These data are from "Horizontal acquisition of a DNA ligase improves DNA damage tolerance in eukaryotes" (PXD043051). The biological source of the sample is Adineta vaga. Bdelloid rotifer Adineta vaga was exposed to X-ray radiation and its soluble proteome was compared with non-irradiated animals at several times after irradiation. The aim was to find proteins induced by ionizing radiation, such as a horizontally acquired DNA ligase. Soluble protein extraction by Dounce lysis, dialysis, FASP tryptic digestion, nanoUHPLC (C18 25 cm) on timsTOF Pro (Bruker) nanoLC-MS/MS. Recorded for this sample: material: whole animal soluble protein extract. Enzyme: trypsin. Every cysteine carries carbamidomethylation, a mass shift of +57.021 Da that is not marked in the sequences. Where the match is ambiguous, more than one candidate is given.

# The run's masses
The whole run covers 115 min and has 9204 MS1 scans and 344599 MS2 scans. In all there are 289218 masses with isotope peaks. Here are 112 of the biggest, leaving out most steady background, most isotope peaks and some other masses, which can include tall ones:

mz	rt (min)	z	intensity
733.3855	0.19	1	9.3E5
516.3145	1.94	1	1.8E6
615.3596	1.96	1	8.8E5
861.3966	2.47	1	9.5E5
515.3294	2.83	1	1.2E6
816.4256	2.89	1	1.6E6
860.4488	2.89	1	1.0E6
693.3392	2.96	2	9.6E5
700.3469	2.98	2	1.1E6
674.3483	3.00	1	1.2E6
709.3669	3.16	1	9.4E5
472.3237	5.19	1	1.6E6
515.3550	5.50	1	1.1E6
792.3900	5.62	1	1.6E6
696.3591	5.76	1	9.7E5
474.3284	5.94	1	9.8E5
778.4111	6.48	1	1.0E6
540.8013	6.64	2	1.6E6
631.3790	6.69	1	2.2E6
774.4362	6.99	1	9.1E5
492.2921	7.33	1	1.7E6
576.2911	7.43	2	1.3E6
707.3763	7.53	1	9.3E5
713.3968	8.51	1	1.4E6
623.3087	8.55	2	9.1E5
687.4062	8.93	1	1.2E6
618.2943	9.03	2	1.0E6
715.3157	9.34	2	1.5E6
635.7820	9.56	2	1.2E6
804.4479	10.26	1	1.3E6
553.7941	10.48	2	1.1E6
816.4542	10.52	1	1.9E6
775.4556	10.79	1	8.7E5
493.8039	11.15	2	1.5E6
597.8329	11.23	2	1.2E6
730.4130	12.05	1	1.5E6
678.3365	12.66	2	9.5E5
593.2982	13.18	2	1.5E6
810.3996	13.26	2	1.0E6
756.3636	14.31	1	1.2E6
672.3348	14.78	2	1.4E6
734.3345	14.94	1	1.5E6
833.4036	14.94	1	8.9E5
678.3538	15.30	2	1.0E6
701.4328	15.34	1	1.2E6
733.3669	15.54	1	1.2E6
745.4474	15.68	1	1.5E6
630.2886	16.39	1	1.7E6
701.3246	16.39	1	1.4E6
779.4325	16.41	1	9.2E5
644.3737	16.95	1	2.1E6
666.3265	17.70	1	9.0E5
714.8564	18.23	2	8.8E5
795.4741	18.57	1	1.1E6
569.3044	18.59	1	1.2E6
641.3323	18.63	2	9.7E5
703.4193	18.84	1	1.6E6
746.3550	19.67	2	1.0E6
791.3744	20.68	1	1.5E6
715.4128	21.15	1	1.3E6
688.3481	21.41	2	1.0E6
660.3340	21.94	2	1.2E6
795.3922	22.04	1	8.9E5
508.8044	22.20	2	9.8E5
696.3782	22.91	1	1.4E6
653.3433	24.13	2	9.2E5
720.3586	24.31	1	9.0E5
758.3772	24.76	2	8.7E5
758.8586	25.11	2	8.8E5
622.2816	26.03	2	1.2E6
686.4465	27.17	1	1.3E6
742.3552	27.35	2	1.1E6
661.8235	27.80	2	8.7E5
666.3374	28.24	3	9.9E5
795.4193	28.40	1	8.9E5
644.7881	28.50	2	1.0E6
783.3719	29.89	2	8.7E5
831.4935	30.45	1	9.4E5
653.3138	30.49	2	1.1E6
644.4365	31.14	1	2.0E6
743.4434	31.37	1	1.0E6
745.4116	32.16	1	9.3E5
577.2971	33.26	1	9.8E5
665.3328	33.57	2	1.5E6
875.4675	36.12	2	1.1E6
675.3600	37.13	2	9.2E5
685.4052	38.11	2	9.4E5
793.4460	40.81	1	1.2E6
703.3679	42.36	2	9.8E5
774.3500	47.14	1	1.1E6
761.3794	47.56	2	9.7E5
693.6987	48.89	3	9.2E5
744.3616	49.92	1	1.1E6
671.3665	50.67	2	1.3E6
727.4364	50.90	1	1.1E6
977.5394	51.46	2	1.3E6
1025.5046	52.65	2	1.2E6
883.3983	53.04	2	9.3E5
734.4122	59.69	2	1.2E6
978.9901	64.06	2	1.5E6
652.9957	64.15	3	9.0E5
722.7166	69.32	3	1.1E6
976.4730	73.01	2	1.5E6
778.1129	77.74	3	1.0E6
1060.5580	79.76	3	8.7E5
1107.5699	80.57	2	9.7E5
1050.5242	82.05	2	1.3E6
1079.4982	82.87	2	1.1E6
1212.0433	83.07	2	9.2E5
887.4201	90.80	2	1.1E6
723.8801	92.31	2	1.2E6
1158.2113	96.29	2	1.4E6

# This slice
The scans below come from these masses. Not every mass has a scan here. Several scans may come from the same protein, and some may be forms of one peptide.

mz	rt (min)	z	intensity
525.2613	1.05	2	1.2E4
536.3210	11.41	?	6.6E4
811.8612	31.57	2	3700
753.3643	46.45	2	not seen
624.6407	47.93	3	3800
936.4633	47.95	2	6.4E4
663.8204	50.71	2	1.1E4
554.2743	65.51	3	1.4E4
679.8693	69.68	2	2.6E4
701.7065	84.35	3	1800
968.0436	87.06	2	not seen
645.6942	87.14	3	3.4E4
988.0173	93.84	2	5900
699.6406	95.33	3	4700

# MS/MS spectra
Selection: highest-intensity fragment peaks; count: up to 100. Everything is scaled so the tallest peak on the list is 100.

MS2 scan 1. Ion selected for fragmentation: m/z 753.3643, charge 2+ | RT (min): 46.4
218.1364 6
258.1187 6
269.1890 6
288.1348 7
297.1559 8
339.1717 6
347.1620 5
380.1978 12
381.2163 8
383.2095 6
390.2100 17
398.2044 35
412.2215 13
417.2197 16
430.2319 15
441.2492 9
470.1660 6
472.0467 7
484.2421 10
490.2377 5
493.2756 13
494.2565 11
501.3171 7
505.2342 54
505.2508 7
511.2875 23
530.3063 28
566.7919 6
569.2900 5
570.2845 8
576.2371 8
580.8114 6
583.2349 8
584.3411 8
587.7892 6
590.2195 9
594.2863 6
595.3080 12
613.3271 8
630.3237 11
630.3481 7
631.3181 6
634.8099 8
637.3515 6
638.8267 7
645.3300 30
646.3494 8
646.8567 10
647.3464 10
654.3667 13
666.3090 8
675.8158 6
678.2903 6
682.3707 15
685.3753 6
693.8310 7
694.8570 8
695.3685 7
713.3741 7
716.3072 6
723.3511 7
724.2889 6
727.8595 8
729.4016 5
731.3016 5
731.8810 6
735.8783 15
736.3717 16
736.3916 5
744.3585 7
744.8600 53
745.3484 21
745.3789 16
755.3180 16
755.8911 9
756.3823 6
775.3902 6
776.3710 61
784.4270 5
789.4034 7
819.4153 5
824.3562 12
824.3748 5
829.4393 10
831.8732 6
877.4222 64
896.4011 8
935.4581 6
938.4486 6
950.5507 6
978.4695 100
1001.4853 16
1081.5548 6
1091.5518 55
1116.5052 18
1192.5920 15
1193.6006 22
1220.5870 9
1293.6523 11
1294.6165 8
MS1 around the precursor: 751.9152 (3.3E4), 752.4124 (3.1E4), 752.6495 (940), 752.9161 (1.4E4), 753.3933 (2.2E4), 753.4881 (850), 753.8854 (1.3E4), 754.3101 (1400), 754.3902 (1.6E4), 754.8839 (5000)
Peptide: REPWLFGDDNTR - confident, 99%
Peaks accounted for:
383.21,b3
390.21,y3
505.23,y4
569.29,b4
666.31,b11(2+)
682.37,b5
744.36,p-H2O(2+)
744.86,p-NH3(2+)
824.36,y7
829.44,b6
1001.49,b8
1116.51,b9
1220.59,y10

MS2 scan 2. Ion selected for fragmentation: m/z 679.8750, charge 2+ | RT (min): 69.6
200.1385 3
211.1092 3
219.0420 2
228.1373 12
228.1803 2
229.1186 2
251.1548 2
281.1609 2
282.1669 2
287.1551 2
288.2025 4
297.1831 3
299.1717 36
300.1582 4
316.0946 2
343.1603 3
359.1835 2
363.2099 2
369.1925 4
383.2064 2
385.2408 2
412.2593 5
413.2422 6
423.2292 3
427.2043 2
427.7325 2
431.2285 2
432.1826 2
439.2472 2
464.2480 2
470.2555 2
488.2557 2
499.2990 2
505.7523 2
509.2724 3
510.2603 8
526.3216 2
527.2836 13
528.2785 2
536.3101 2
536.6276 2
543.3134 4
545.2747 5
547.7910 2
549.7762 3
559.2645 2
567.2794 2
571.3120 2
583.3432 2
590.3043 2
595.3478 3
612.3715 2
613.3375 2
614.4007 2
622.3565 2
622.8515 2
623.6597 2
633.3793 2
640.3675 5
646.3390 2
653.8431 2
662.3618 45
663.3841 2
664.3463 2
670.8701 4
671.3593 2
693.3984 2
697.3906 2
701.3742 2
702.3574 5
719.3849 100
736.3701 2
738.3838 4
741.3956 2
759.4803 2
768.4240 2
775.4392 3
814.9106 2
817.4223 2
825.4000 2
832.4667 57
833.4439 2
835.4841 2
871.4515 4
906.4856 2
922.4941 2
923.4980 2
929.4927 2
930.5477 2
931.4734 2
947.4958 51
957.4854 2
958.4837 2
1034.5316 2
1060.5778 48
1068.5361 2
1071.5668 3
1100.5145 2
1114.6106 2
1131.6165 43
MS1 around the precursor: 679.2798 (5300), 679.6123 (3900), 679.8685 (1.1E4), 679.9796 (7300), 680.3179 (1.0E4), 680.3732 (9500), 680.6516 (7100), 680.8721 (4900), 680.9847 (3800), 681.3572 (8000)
Peptide: NLALDLGPYNIR - confident, 99%
Peaks accounted for:
200.14,a2
211.11,b2-NH3
228.14,b2
229.12,LD internal
281.16,b3-H2O
288.20,y2
299.17,b3
300.16,ALD internal
412.26,b4
413.24,LALD internal
431.23,LGPY internal
509.27,b5-H2O
510.26,b5-NH3
527.28,b5
612.37,a6
622.36,b6-H2O
622.85,y11(2+)
640.37,b6
662.36,y5
670.87,p-H2O(2+)
671.36,p-NH3(2+)
697.39,b7
702.36,y6-NH3
719.38,y6
832.47,y7
929.49,y8-H2O
947.50,y8
1060.58,y9
1131.62,y10

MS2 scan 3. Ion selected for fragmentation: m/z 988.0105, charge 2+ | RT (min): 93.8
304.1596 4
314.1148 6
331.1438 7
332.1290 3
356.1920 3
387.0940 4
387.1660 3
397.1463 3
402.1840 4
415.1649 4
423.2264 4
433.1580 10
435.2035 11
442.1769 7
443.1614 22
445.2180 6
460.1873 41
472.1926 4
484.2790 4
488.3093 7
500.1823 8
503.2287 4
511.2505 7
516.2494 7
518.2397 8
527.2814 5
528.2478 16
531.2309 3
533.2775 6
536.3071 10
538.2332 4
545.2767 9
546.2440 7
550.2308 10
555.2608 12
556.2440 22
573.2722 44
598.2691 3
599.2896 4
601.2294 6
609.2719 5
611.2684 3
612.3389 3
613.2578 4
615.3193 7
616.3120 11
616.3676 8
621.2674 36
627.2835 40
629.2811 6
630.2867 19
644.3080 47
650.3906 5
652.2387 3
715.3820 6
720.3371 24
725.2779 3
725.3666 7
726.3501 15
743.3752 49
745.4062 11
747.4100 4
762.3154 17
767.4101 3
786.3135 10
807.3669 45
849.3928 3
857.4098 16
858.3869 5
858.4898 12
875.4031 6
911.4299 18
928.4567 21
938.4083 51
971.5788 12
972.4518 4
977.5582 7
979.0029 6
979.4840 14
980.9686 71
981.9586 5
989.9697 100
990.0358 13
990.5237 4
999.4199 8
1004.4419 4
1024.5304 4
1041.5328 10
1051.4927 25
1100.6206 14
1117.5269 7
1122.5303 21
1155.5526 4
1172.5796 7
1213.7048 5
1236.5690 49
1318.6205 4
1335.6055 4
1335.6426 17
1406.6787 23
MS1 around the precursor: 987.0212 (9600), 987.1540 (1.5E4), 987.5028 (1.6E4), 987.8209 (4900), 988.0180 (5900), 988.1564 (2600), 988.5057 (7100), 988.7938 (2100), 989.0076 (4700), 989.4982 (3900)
Peptide: SESD(me)LTDIEILEQDLIK - unlikely, 25%; or SE(me)SDLTDIEILEQDLIK - unlikely, 15%
Too few site-determining ions to place the modification firmly.
Peaks accounted for (best match):
433.16,b4
488.31,y4
546.24,b5
616.37,y5
629.28,b6-H2O
745.41,y6
762.32,b7
858.49,y7
875.40,b8
971.58,y8
979.00,p-H2O(2+)
1004.44,b9
1100.62,y9
1117.53,b10
1213.70,y10

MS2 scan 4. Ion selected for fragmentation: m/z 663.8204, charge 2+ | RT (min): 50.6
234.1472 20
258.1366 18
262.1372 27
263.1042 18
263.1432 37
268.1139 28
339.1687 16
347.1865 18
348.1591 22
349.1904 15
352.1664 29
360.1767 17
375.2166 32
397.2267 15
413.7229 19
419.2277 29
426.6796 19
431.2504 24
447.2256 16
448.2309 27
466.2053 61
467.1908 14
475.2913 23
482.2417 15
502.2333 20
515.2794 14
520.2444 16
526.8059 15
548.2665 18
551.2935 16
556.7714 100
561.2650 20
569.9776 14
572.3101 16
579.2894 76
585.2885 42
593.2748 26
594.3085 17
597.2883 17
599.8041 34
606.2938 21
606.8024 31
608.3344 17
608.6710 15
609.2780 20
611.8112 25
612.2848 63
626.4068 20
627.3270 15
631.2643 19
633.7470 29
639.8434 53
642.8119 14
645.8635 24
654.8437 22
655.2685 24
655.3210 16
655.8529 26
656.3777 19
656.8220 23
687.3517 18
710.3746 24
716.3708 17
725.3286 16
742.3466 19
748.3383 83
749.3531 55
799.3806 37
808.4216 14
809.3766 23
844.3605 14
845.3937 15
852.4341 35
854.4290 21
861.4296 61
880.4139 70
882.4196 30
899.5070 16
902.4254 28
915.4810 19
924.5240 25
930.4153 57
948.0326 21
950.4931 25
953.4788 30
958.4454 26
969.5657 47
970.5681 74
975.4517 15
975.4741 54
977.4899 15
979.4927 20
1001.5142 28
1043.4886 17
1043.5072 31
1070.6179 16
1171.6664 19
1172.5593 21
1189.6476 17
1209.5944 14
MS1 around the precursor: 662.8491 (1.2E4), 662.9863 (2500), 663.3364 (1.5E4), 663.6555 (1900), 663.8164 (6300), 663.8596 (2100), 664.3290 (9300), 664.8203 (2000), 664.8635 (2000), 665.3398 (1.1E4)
Peptide: DVHNLYGMLQH - confident, 99%
Peaks accounted for:
352.17,b3
397.23,y3
466.21,b4
548.27,y9-NH3(2+)
551.29,a5
556.77,y9(2+)
579.29,b5
585.29,y5
606.29,y10(2+)
725.33,b6-NH3
742.35,b6
748.34,y6
799.38,b7
861.43,y7
902.43,a8
930.42,b8
958.45,y8-NH3
975.47,y8
1043.49,b9

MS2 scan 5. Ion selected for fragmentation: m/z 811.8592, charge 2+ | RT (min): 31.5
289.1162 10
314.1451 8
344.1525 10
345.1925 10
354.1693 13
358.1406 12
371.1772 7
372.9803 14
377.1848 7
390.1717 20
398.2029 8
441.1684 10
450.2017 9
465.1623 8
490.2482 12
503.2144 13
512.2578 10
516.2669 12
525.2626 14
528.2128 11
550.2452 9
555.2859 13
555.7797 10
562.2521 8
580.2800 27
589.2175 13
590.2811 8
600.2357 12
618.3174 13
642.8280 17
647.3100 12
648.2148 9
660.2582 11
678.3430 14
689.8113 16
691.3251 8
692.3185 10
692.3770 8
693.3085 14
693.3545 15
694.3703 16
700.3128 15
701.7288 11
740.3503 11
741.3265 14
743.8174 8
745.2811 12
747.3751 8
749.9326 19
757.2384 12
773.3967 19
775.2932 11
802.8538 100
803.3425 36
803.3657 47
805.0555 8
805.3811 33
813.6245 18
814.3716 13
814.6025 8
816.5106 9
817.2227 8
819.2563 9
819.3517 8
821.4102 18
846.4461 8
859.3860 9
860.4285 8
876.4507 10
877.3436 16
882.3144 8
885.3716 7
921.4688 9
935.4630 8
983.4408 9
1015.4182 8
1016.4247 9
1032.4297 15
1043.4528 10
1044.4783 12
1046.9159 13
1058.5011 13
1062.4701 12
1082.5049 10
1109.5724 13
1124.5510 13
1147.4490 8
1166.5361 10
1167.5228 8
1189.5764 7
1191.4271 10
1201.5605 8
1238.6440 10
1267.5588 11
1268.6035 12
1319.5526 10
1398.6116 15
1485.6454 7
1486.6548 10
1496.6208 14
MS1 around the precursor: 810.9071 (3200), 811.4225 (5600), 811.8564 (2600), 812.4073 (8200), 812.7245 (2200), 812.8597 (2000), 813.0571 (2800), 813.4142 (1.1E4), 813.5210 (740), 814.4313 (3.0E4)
Peptide: HSMTCANQIFEER - confident, 99%
Peaks accounted for:
314.15,ANQ internal
562.25,y4-H2O
580.28,y4
693.35,y5
802.85,p-H2O(2+)
803.34,p-NH3(2+)
821.41,y6
935.46,y7
1043.45,b9
1166.54,y9
1267.56,y10
1319.55,b11
1398.61,y11
1485.65,y12
1486.65,y12 isotope

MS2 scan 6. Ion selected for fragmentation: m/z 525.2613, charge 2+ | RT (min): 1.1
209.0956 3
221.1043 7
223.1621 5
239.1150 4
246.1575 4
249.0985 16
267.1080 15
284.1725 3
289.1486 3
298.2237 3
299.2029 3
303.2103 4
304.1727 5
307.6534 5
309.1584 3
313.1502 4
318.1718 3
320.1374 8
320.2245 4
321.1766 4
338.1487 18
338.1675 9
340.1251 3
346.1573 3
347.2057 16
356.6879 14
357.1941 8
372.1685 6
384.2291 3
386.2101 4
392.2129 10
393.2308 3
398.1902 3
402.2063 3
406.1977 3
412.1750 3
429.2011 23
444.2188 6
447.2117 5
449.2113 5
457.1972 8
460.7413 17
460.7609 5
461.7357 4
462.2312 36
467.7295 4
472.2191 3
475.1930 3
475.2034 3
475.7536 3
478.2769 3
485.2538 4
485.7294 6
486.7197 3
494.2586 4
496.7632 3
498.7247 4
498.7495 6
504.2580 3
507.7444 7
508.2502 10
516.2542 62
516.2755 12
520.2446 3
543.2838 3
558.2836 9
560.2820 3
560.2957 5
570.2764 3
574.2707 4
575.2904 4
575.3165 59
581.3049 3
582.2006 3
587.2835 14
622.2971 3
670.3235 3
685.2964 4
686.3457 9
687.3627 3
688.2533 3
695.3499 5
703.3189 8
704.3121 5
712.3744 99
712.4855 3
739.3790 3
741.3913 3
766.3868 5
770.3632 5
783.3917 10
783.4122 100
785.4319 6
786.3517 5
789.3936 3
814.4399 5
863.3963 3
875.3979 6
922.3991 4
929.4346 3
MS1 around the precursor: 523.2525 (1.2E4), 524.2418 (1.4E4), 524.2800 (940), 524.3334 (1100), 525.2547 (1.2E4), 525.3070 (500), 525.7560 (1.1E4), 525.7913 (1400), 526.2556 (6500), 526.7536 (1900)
Peptide: EHAHIDTAR - confident, 99%
Peaks accounted for:
239.12,a2
246.16,y2
249.10,b2-H2O
267.11,b2
320.14,b3-H2O
338.15,b3
347.21,y3
356.69,y6(2+)
392.21,y7(2+)
429.20,b8-H2O(2+)
444.22,y4-H2O
447.21,a4
457.20,b4-H2O
460.74,y8(2+)
462.23,y4
475.20,b4
516.25,p-H2O(2+)
558.28,y5-NH3
570.28,b5-H2O
575.32,y5
685.30,b6-H2O
695.35,y6-NH3
703.32,b6
712.37,y6
766.39,y7-NH3
783.41,y7
786.35,b7-H2O
875.40,b8

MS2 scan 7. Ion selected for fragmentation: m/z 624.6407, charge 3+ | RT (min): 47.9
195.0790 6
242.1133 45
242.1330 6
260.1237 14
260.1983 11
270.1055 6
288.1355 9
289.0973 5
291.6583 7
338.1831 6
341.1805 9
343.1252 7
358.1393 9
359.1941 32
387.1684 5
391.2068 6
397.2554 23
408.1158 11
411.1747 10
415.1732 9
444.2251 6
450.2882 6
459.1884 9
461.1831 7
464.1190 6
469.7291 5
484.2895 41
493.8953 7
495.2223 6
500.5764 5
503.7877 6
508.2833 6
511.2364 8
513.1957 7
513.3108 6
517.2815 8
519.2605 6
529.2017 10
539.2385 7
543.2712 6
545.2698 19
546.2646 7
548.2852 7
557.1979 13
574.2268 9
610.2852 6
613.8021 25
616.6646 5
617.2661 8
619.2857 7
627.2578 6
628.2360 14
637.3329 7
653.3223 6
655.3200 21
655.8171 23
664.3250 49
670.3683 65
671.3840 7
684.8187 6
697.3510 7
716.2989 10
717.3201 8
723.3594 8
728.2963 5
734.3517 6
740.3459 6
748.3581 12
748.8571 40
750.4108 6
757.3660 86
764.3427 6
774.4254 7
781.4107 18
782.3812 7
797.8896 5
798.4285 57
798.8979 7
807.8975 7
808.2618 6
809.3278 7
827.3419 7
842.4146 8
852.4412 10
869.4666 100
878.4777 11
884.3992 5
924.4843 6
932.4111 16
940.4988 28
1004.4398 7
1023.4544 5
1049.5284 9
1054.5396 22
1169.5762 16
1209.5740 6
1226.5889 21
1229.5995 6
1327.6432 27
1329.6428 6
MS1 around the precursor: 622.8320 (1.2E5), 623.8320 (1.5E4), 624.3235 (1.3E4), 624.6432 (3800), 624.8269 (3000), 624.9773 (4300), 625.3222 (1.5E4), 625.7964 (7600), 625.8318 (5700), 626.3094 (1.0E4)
Peptide: TSAVWTGDNAAQWSHLK - confident, 99%
Peaks accounted for:
242.11,b3-H2O
260.12,b3
260.20,y2
288.14,WT internal
338.18,SHL internal
341.18,b4-H2O
358.14,GDNA internal
359.19,b4
391.21,y6-NH3(2+)
397.26,y3
444.23,SAVW internal
484.29,y4
517.28,a5
519.26,y9-NH3(2+)
539.24,QWSH internal
545.27,b5
613.80,y11(2+)
655.32,y12-H2O(2+)
655.82,y12-NH3(2+)
664.33,y12(2+)
670.37,y5
748.36,y13-H2O(2+)
748.86,y13-NH3(2+)
757.37,y13(2+)
781.41,y6-NH3
797.89,y14-H2O(2+)
798.43,y6
842.41,y15(2+)
852.44,y7-NH3
869.47,y7
932.41,b9
940.50,y8
1054.54,y9
1169.58,y10
1209.57,y11-NH3
1226.59,y11
1327.64,y12

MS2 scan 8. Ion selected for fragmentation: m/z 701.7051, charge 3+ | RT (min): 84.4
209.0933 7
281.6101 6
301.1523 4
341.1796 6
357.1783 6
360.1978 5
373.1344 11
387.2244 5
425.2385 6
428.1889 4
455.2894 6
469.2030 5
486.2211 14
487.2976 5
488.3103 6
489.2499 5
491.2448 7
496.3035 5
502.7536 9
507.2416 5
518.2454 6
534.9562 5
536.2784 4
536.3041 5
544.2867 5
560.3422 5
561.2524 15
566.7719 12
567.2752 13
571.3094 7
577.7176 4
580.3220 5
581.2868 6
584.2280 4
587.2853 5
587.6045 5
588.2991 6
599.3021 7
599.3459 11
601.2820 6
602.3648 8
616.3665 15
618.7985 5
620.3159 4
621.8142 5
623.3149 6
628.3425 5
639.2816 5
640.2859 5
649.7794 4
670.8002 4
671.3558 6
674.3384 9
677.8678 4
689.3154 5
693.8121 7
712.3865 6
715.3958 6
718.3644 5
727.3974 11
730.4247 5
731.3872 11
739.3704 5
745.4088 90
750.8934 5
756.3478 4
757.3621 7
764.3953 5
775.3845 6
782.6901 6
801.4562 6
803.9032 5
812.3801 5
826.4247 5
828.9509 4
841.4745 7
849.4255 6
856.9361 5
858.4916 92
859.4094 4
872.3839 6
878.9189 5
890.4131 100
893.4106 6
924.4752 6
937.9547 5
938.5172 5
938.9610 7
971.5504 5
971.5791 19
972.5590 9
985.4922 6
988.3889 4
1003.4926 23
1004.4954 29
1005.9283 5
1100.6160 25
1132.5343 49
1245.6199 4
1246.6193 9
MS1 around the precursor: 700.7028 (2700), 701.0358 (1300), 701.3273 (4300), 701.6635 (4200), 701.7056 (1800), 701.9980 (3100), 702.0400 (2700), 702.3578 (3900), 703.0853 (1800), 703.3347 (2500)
Peptide: KSE(me)SDLTDIEILEQDLIK - possible, 40%; or KSESD(me)LTDIEILEQDLIK - unlikely, 30%; or K(me)SESDLTDIEILEQDLIK - unlikely, 15%
Too few site-determining ions to place the modification firmly.
Peaks accounted for (best match):
341.18,b3-H2O
357.18,QDL internal
373.13,EQD internal
486.22,LEQD internal
488.31,y4
561.25,b5
566.77,b10(2+)
567.28,b10(2+) isotope
599.35,y5-NH3
616.37,y5
623.31,b11(2+)
674.34,b6
715.40,y12(2+)
727.40,y6-H2O
745.41,y6
775.38,b7
841.47,y7-NH3
858.49,y7
890.41,b8
971.58,y8
985.49,b9-H2O
1003.49,b9
1004.50,b9 isotope
1100.62,y9
1132.53,b10
1245.62,b11

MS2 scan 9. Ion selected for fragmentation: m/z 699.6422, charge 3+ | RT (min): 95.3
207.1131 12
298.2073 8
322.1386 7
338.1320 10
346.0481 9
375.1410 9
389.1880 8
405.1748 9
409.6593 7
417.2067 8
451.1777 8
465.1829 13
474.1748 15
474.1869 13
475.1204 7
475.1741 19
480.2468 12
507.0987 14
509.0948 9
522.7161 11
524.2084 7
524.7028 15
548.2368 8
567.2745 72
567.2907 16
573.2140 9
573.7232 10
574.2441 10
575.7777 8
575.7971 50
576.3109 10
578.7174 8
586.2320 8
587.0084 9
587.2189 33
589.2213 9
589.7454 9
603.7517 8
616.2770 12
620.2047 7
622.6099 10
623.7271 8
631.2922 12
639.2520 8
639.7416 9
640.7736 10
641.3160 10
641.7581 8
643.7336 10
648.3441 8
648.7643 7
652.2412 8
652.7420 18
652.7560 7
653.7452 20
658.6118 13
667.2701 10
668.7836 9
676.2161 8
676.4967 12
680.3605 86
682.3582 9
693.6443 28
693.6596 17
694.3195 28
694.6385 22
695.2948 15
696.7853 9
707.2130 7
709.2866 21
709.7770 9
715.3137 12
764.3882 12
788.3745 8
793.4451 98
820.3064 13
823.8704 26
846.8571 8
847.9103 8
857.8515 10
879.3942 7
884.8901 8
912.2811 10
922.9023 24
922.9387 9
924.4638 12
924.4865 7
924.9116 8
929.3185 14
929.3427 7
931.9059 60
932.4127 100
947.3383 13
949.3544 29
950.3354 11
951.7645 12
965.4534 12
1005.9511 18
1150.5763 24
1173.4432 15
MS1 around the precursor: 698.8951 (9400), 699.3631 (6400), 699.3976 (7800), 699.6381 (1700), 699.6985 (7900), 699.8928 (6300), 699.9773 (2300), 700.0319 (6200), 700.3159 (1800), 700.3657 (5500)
Peptide: SFSM(ox)FSDEEEVLLSM(ox)GTR - possible, 60%
Peaks accounted for:
207.11,a2
322.14,b3
405.17,b4-CH4SO
567.27,y10-NH3(2+)
575.80,y10(2+)
693.64,p-H2O(3+)
879.39,y15-H2O(2+)
922.90,y16-H2O(2+)
929.34,b8-H2O
931.91,y16(2+)
932.41,y16(2+) isotope
947.34,b8
1150.58,y10

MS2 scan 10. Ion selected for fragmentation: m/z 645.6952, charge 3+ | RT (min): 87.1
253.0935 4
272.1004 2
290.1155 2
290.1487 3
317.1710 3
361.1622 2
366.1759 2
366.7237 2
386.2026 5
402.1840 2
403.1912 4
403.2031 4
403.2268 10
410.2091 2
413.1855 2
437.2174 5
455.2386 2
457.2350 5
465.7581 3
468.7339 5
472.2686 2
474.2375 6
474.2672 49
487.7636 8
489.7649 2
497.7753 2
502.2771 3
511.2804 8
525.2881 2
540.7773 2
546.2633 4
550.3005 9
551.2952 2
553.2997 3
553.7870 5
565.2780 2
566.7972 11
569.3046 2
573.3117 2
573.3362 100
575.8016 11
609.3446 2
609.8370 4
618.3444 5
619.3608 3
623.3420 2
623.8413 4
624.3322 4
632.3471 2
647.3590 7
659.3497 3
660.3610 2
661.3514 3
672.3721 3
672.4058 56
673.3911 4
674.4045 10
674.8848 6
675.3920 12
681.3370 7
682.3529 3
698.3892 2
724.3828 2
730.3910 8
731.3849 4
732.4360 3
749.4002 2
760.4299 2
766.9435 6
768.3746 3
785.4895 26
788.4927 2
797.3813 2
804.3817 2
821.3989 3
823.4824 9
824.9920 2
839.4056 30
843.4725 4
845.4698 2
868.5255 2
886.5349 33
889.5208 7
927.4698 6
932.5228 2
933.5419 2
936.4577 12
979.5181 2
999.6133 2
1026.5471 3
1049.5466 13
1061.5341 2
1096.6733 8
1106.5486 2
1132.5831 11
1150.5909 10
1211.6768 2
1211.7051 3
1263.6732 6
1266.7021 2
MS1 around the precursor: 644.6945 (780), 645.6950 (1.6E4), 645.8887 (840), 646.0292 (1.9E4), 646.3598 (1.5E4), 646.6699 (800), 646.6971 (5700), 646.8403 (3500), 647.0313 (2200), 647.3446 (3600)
Peptide: ASMLAIHDPITLVVALDR - confident, 99%
Peaks accounted for:
253.09,HD internal
290.12,b3
290.15,y2
366.18,IHD internal
386.20,y3-NH3
403.20,b4
403.23,y3
437.22,AIHD internal
457.24,y4-NH3
468.73,b9(2+)
474.24,b5
474.27,y4
566.80,b11-H2O(2+)
569.30,b6-H2O
573.34,y5
575.80,b11(2+)
623.34,b12-H2O(2+)
632.35,b12(2+)
672.41,y6
674.88,y12(2+)
724.38,b7
785.49,y7
821.40,b8-H2O
823.48,b16(2+)
839.41,b8
868.53,y8-H2O
886.53,y8
932.52,y17(2+)
936.46,b9
999.61,y9
1049.55,b10
1096.67,y10
1132.58,b11-H2O
1150.59,b11
1211.71,y11
1263.67,b12

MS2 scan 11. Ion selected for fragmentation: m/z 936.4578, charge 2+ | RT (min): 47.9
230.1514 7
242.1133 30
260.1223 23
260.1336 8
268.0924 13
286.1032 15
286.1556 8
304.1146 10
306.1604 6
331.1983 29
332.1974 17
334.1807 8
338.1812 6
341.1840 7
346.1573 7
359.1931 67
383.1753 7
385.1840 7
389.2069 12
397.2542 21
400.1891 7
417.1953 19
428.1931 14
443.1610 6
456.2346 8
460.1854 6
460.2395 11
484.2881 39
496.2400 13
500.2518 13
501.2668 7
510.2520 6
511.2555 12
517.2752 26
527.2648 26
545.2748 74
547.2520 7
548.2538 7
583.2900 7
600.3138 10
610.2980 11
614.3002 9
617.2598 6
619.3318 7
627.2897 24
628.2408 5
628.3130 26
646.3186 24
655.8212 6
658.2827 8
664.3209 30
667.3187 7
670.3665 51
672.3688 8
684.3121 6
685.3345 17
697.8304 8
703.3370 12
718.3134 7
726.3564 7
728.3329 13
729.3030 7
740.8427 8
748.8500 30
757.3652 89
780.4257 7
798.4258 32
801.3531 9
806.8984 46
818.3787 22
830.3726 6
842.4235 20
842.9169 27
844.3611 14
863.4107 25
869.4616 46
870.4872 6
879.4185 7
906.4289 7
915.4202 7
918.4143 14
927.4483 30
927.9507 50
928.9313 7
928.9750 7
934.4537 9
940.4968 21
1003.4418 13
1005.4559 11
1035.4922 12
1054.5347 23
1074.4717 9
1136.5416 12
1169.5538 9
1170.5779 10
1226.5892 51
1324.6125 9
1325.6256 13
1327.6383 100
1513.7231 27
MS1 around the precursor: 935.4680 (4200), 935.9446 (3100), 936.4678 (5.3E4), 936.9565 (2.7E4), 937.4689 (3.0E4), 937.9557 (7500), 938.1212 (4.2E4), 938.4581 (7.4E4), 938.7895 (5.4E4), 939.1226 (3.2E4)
Same neutral mass as scan 7, in a different charge state and at about the same time. The peaks in common include scan 7's y8, y9, y10, y11, y12, y12(2+), y13(2+) and y15(2+).
Peptide: TSAVWTGDNAAQWSHLK - confident, 99%
Peaks accounted for:
242.11,b3-H2O
260.12,b3
286.16,VW internal
331.20,a4
338.18,SHL internal
341.18,b4-H2O
359.19,b4
385.18,NAAQ internal
397.25,y3
460.19,WTGD internal
484.29,y4
517.28,a5
527.26,b5-H2O
545.27,b5
628.31,b6-H2O
646.32,b6
655.82,y12-NH3(2+)
664.32,y12(2+)
670.37,y5
685.33,b7-H2O
703.34,b7
748.85,y13-NH3(2+)
757.37,y13(2+)
780.43,y6-H2O
798.43,y6
806.90,y14(2+)
818.38,b8
842.42,y15(2+)
863.41,b16(2+)
869.46,y7
927.45,p-H2O(2+)
927.95,p-NH3(2+)
940.50,y8
1003.44,b10
1054.53,y9
1074.47,b11
1169.55,y10
1226.59,y11
1327.64,y12
1513.72,y13
Probably co-isolated: DSTIMSTTTAHVMYDAK, 2+, precursor 936.43. Ions: b3 304.11, b4 417.20, y4 496.24, y9 1035.49, y10 1136.54, y12 1324.61

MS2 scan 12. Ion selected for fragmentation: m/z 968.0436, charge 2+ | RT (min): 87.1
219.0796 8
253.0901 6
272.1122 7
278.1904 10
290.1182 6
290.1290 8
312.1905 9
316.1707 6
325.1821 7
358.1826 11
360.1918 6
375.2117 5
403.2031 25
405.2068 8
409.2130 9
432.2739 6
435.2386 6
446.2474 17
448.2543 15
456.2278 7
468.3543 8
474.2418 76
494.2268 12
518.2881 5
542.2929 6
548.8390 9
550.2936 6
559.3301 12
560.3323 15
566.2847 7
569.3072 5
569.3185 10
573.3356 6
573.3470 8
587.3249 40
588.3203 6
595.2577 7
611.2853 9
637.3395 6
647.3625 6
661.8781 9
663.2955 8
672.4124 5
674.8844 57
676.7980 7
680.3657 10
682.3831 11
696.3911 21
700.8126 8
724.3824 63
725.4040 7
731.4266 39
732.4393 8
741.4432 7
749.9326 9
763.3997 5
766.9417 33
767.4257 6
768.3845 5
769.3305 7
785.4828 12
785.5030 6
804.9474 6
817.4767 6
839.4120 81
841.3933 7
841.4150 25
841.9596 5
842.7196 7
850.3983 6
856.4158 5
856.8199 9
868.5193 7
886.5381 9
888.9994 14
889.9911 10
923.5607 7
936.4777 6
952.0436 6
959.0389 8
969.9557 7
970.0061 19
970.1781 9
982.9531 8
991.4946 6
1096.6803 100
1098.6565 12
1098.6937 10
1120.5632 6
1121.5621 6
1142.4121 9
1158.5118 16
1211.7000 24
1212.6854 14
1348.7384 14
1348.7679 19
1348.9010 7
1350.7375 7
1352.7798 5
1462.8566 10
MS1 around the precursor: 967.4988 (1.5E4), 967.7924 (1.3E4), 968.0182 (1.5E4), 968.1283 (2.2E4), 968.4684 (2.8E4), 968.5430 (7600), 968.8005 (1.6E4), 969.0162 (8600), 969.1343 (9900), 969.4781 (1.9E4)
Same neutral mass as scan 10, in a different charge state and at about the same time. Shared peaks include scan 10's b9, y5, y6, y7, y8, y10, y11 and y12(2+).
Peptide: ASMLAIHDPITLVVALDR - confident, 99%
Peaks accounted for:
219.08,SM internal
290.12,b3
312.19,PIT internal
316.17,MLA internal
403.20,b4
446.25,a5
456.23,b5-H2O
474.24,b5
548.84,y10(2+)
559.33,a6
569.31,b6-H2O
573.34,y5
587.32,b6
672.41,y6
674.88,y12(2+)
696.39,a7
724.38,b7
731.43,y13(2+)
766.94,b15(2+)
785.48,y7
839.41,b8
868.52,y8-H2O
886.54,y8
889.00,y16(2+)
936.48,b9
959.04,p-H2O(2+)
1096.68,y10
1211.70,y11
1348.77,y12

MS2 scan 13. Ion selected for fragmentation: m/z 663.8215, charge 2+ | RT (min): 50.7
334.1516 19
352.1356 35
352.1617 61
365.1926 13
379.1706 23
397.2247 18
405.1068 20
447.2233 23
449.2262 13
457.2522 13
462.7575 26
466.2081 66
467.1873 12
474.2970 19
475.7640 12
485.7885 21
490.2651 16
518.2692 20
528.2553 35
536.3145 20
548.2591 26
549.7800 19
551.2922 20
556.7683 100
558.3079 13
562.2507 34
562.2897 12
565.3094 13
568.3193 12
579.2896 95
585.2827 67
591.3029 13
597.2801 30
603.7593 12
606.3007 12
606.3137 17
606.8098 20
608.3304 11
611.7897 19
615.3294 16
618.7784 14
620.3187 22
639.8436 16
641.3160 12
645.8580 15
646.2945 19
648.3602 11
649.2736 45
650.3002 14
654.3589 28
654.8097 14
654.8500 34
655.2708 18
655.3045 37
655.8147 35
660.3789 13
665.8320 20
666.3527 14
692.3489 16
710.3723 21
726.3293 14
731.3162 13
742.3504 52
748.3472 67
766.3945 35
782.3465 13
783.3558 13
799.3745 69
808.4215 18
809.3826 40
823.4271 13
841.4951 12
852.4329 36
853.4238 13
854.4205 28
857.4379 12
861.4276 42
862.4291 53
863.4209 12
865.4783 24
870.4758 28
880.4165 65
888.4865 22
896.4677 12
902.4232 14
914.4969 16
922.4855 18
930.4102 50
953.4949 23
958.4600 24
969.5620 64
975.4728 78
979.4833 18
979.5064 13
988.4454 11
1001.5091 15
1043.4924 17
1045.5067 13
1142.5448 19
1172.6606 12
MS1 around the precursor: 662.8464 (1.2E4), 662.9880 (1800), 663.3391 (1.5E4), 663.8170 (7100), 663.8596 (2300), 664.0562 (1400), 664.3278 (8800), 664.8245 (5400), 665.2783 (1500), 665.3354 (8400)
The same precursor as scan 4 and at about the same time. Recurring here: scan 4's b9, y3, y5, y6, y7, y8, y9(2+) and y10(2+).
Peptide: DVHNLYGMLQH - confident, 99%
Peaks accounted for:
334.15,b3-H2O
352.14,YGM internal
352.16,b3
365.19,HNL internal
397.22,y3
466.21,b4
528.26,y4
548.26,y9-NH3(2+)
551.29,a5
556.77,y9(2+)
579.29,b5
585.28,y5
606.30,y10(2+)
654.81,p-H2O(2+)
655.30,p-NH3(2+)
731.32,y6-NH3
742.35,b6
748.35,y6
782.35,b7-NH3
799.37,b7
861.43,y7
902.42,a8
930.41,b8
958.46,y8-NH3
975.47,y8
1043.49,b9

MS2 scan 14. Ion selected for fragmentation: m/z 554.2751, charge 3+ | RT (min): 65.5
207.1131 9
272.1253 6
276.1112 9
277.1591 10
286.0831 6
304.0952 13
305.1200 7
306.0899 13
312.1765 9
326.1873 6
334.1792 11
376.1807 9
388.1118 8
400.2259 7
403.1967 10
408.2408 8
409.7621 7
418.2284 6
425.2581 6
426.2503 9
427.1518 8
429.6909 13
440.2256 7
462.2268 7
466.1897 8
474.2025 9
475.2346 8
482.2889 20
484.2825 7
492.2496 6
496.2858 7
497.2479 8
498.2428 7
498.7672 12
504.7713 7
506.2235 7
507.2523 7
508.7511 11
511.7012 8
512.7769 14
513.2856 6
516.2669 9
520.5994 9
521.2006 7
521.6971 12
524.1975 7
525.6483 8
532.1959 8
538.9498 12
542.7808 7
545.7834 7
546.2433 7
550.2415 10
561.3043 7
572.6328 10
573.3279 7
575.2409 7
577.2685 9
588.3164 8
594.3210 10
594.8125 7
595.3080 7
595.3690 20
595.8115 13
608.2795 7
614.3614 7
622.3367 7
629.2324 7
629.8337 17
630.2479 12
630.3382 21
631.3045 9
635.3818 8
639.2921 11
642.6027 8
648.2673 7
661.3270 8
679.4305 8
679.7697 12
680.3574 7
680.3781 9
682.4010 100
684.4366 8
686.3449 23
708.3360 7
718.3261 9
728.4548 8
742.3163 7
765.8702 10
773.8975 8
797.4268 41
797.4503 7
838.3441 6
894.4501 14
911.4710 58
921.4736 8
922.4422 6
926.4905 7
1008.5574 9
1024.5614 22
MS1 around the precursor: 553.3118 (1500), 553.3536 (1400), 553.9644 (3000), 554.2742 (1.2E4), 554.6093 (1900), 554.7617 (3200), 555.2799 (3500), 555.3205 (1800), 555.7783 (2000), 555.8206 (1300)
Peptide: no confident match

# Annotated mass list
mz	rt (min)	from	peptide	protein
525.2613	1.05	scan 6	EHAHIDTAR	Glucosidase II subunit alpha (A0A818Z3X2)
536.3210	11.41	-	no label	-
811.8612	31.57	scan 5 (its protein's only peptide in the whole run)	HSMTCANQIFEER	RNA polymerase II-associated protein 1 (A0A813R6R8) (rests on one peptide)
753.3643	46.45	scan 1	REPWLFGDDNTR	Glucosidase II subunit alpha (A0A818Z3X2)
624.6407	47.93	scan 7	TSAVWTGDNAAQWSHLK	Glucosidase II subunit alpha (A0A818Z3X2)
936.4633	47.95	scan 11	TSAVWTGDNAAQWSHLK	Glucosidase II subunit alpha (A0A818Z3X2)
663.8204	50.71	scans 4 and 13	DVHNLYGMLQH	Glucosidase II subunit alpha (A0A818Z3X2)
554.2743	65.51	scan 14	no label	-
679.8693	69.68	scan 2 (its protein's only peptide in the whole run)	NLALDLGPYNIR	3-ketoacyl-[acyl-carrier-protein] reductase beta subunit (A0A814NIK1) (rests on one peptide)
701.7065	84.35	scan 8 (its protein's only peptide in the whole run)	KSE(me)SDLTDIEILEQDLIK (site uncertain)	RNA polymerase II-associated protein 1 (A0A813R6R8) (rests on one peptide)
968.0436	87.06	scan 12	ASMLAIHDPITLVVALDR	Glucosidase II subunit alpha (A0A818Z3X2)
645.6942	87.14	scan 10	ASMLAIHDPITLVVALDR	Glucosidase II subunit alpha (A0A818Z3X2)
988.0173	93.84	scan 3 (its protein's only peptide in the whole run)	SESD(me)LTDIEILEQDLIK (only a guess)	RNA polymerase II-associated protein 1 (A0A813R6R8), if the peptide is right (rests on one peptide)
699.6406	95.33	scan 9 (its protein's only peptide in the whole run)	SFSM(ox)FSDEEEVLLSM(ox)GTR (uncertain)	NAD(P)(+)--arginine ADP-ribosyltransferase (A0A815IR59), if the peptide is right (rests on one peptide)

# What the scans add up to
- Scans 1, 4, 6, 7, 10, 11, 12 and 13: 5 peptides of Glucosidase II subunit alpha (OXD698_LOCUS15872, A0A818Z3X2, Adineta steineri). These scans cover residues 543-553, 584-600, 648-668 and 792-809 of its 917 residues.
- Scans 5 and 8: 2 peptides of RNA polymerase II-associated protein 1 (IZO911_LOCUS5755, A0A813R6R8, Adineta steineri). These scans cover residues 435-452 and 495-507 of its 1618 residues. Scan 3 may belong here too.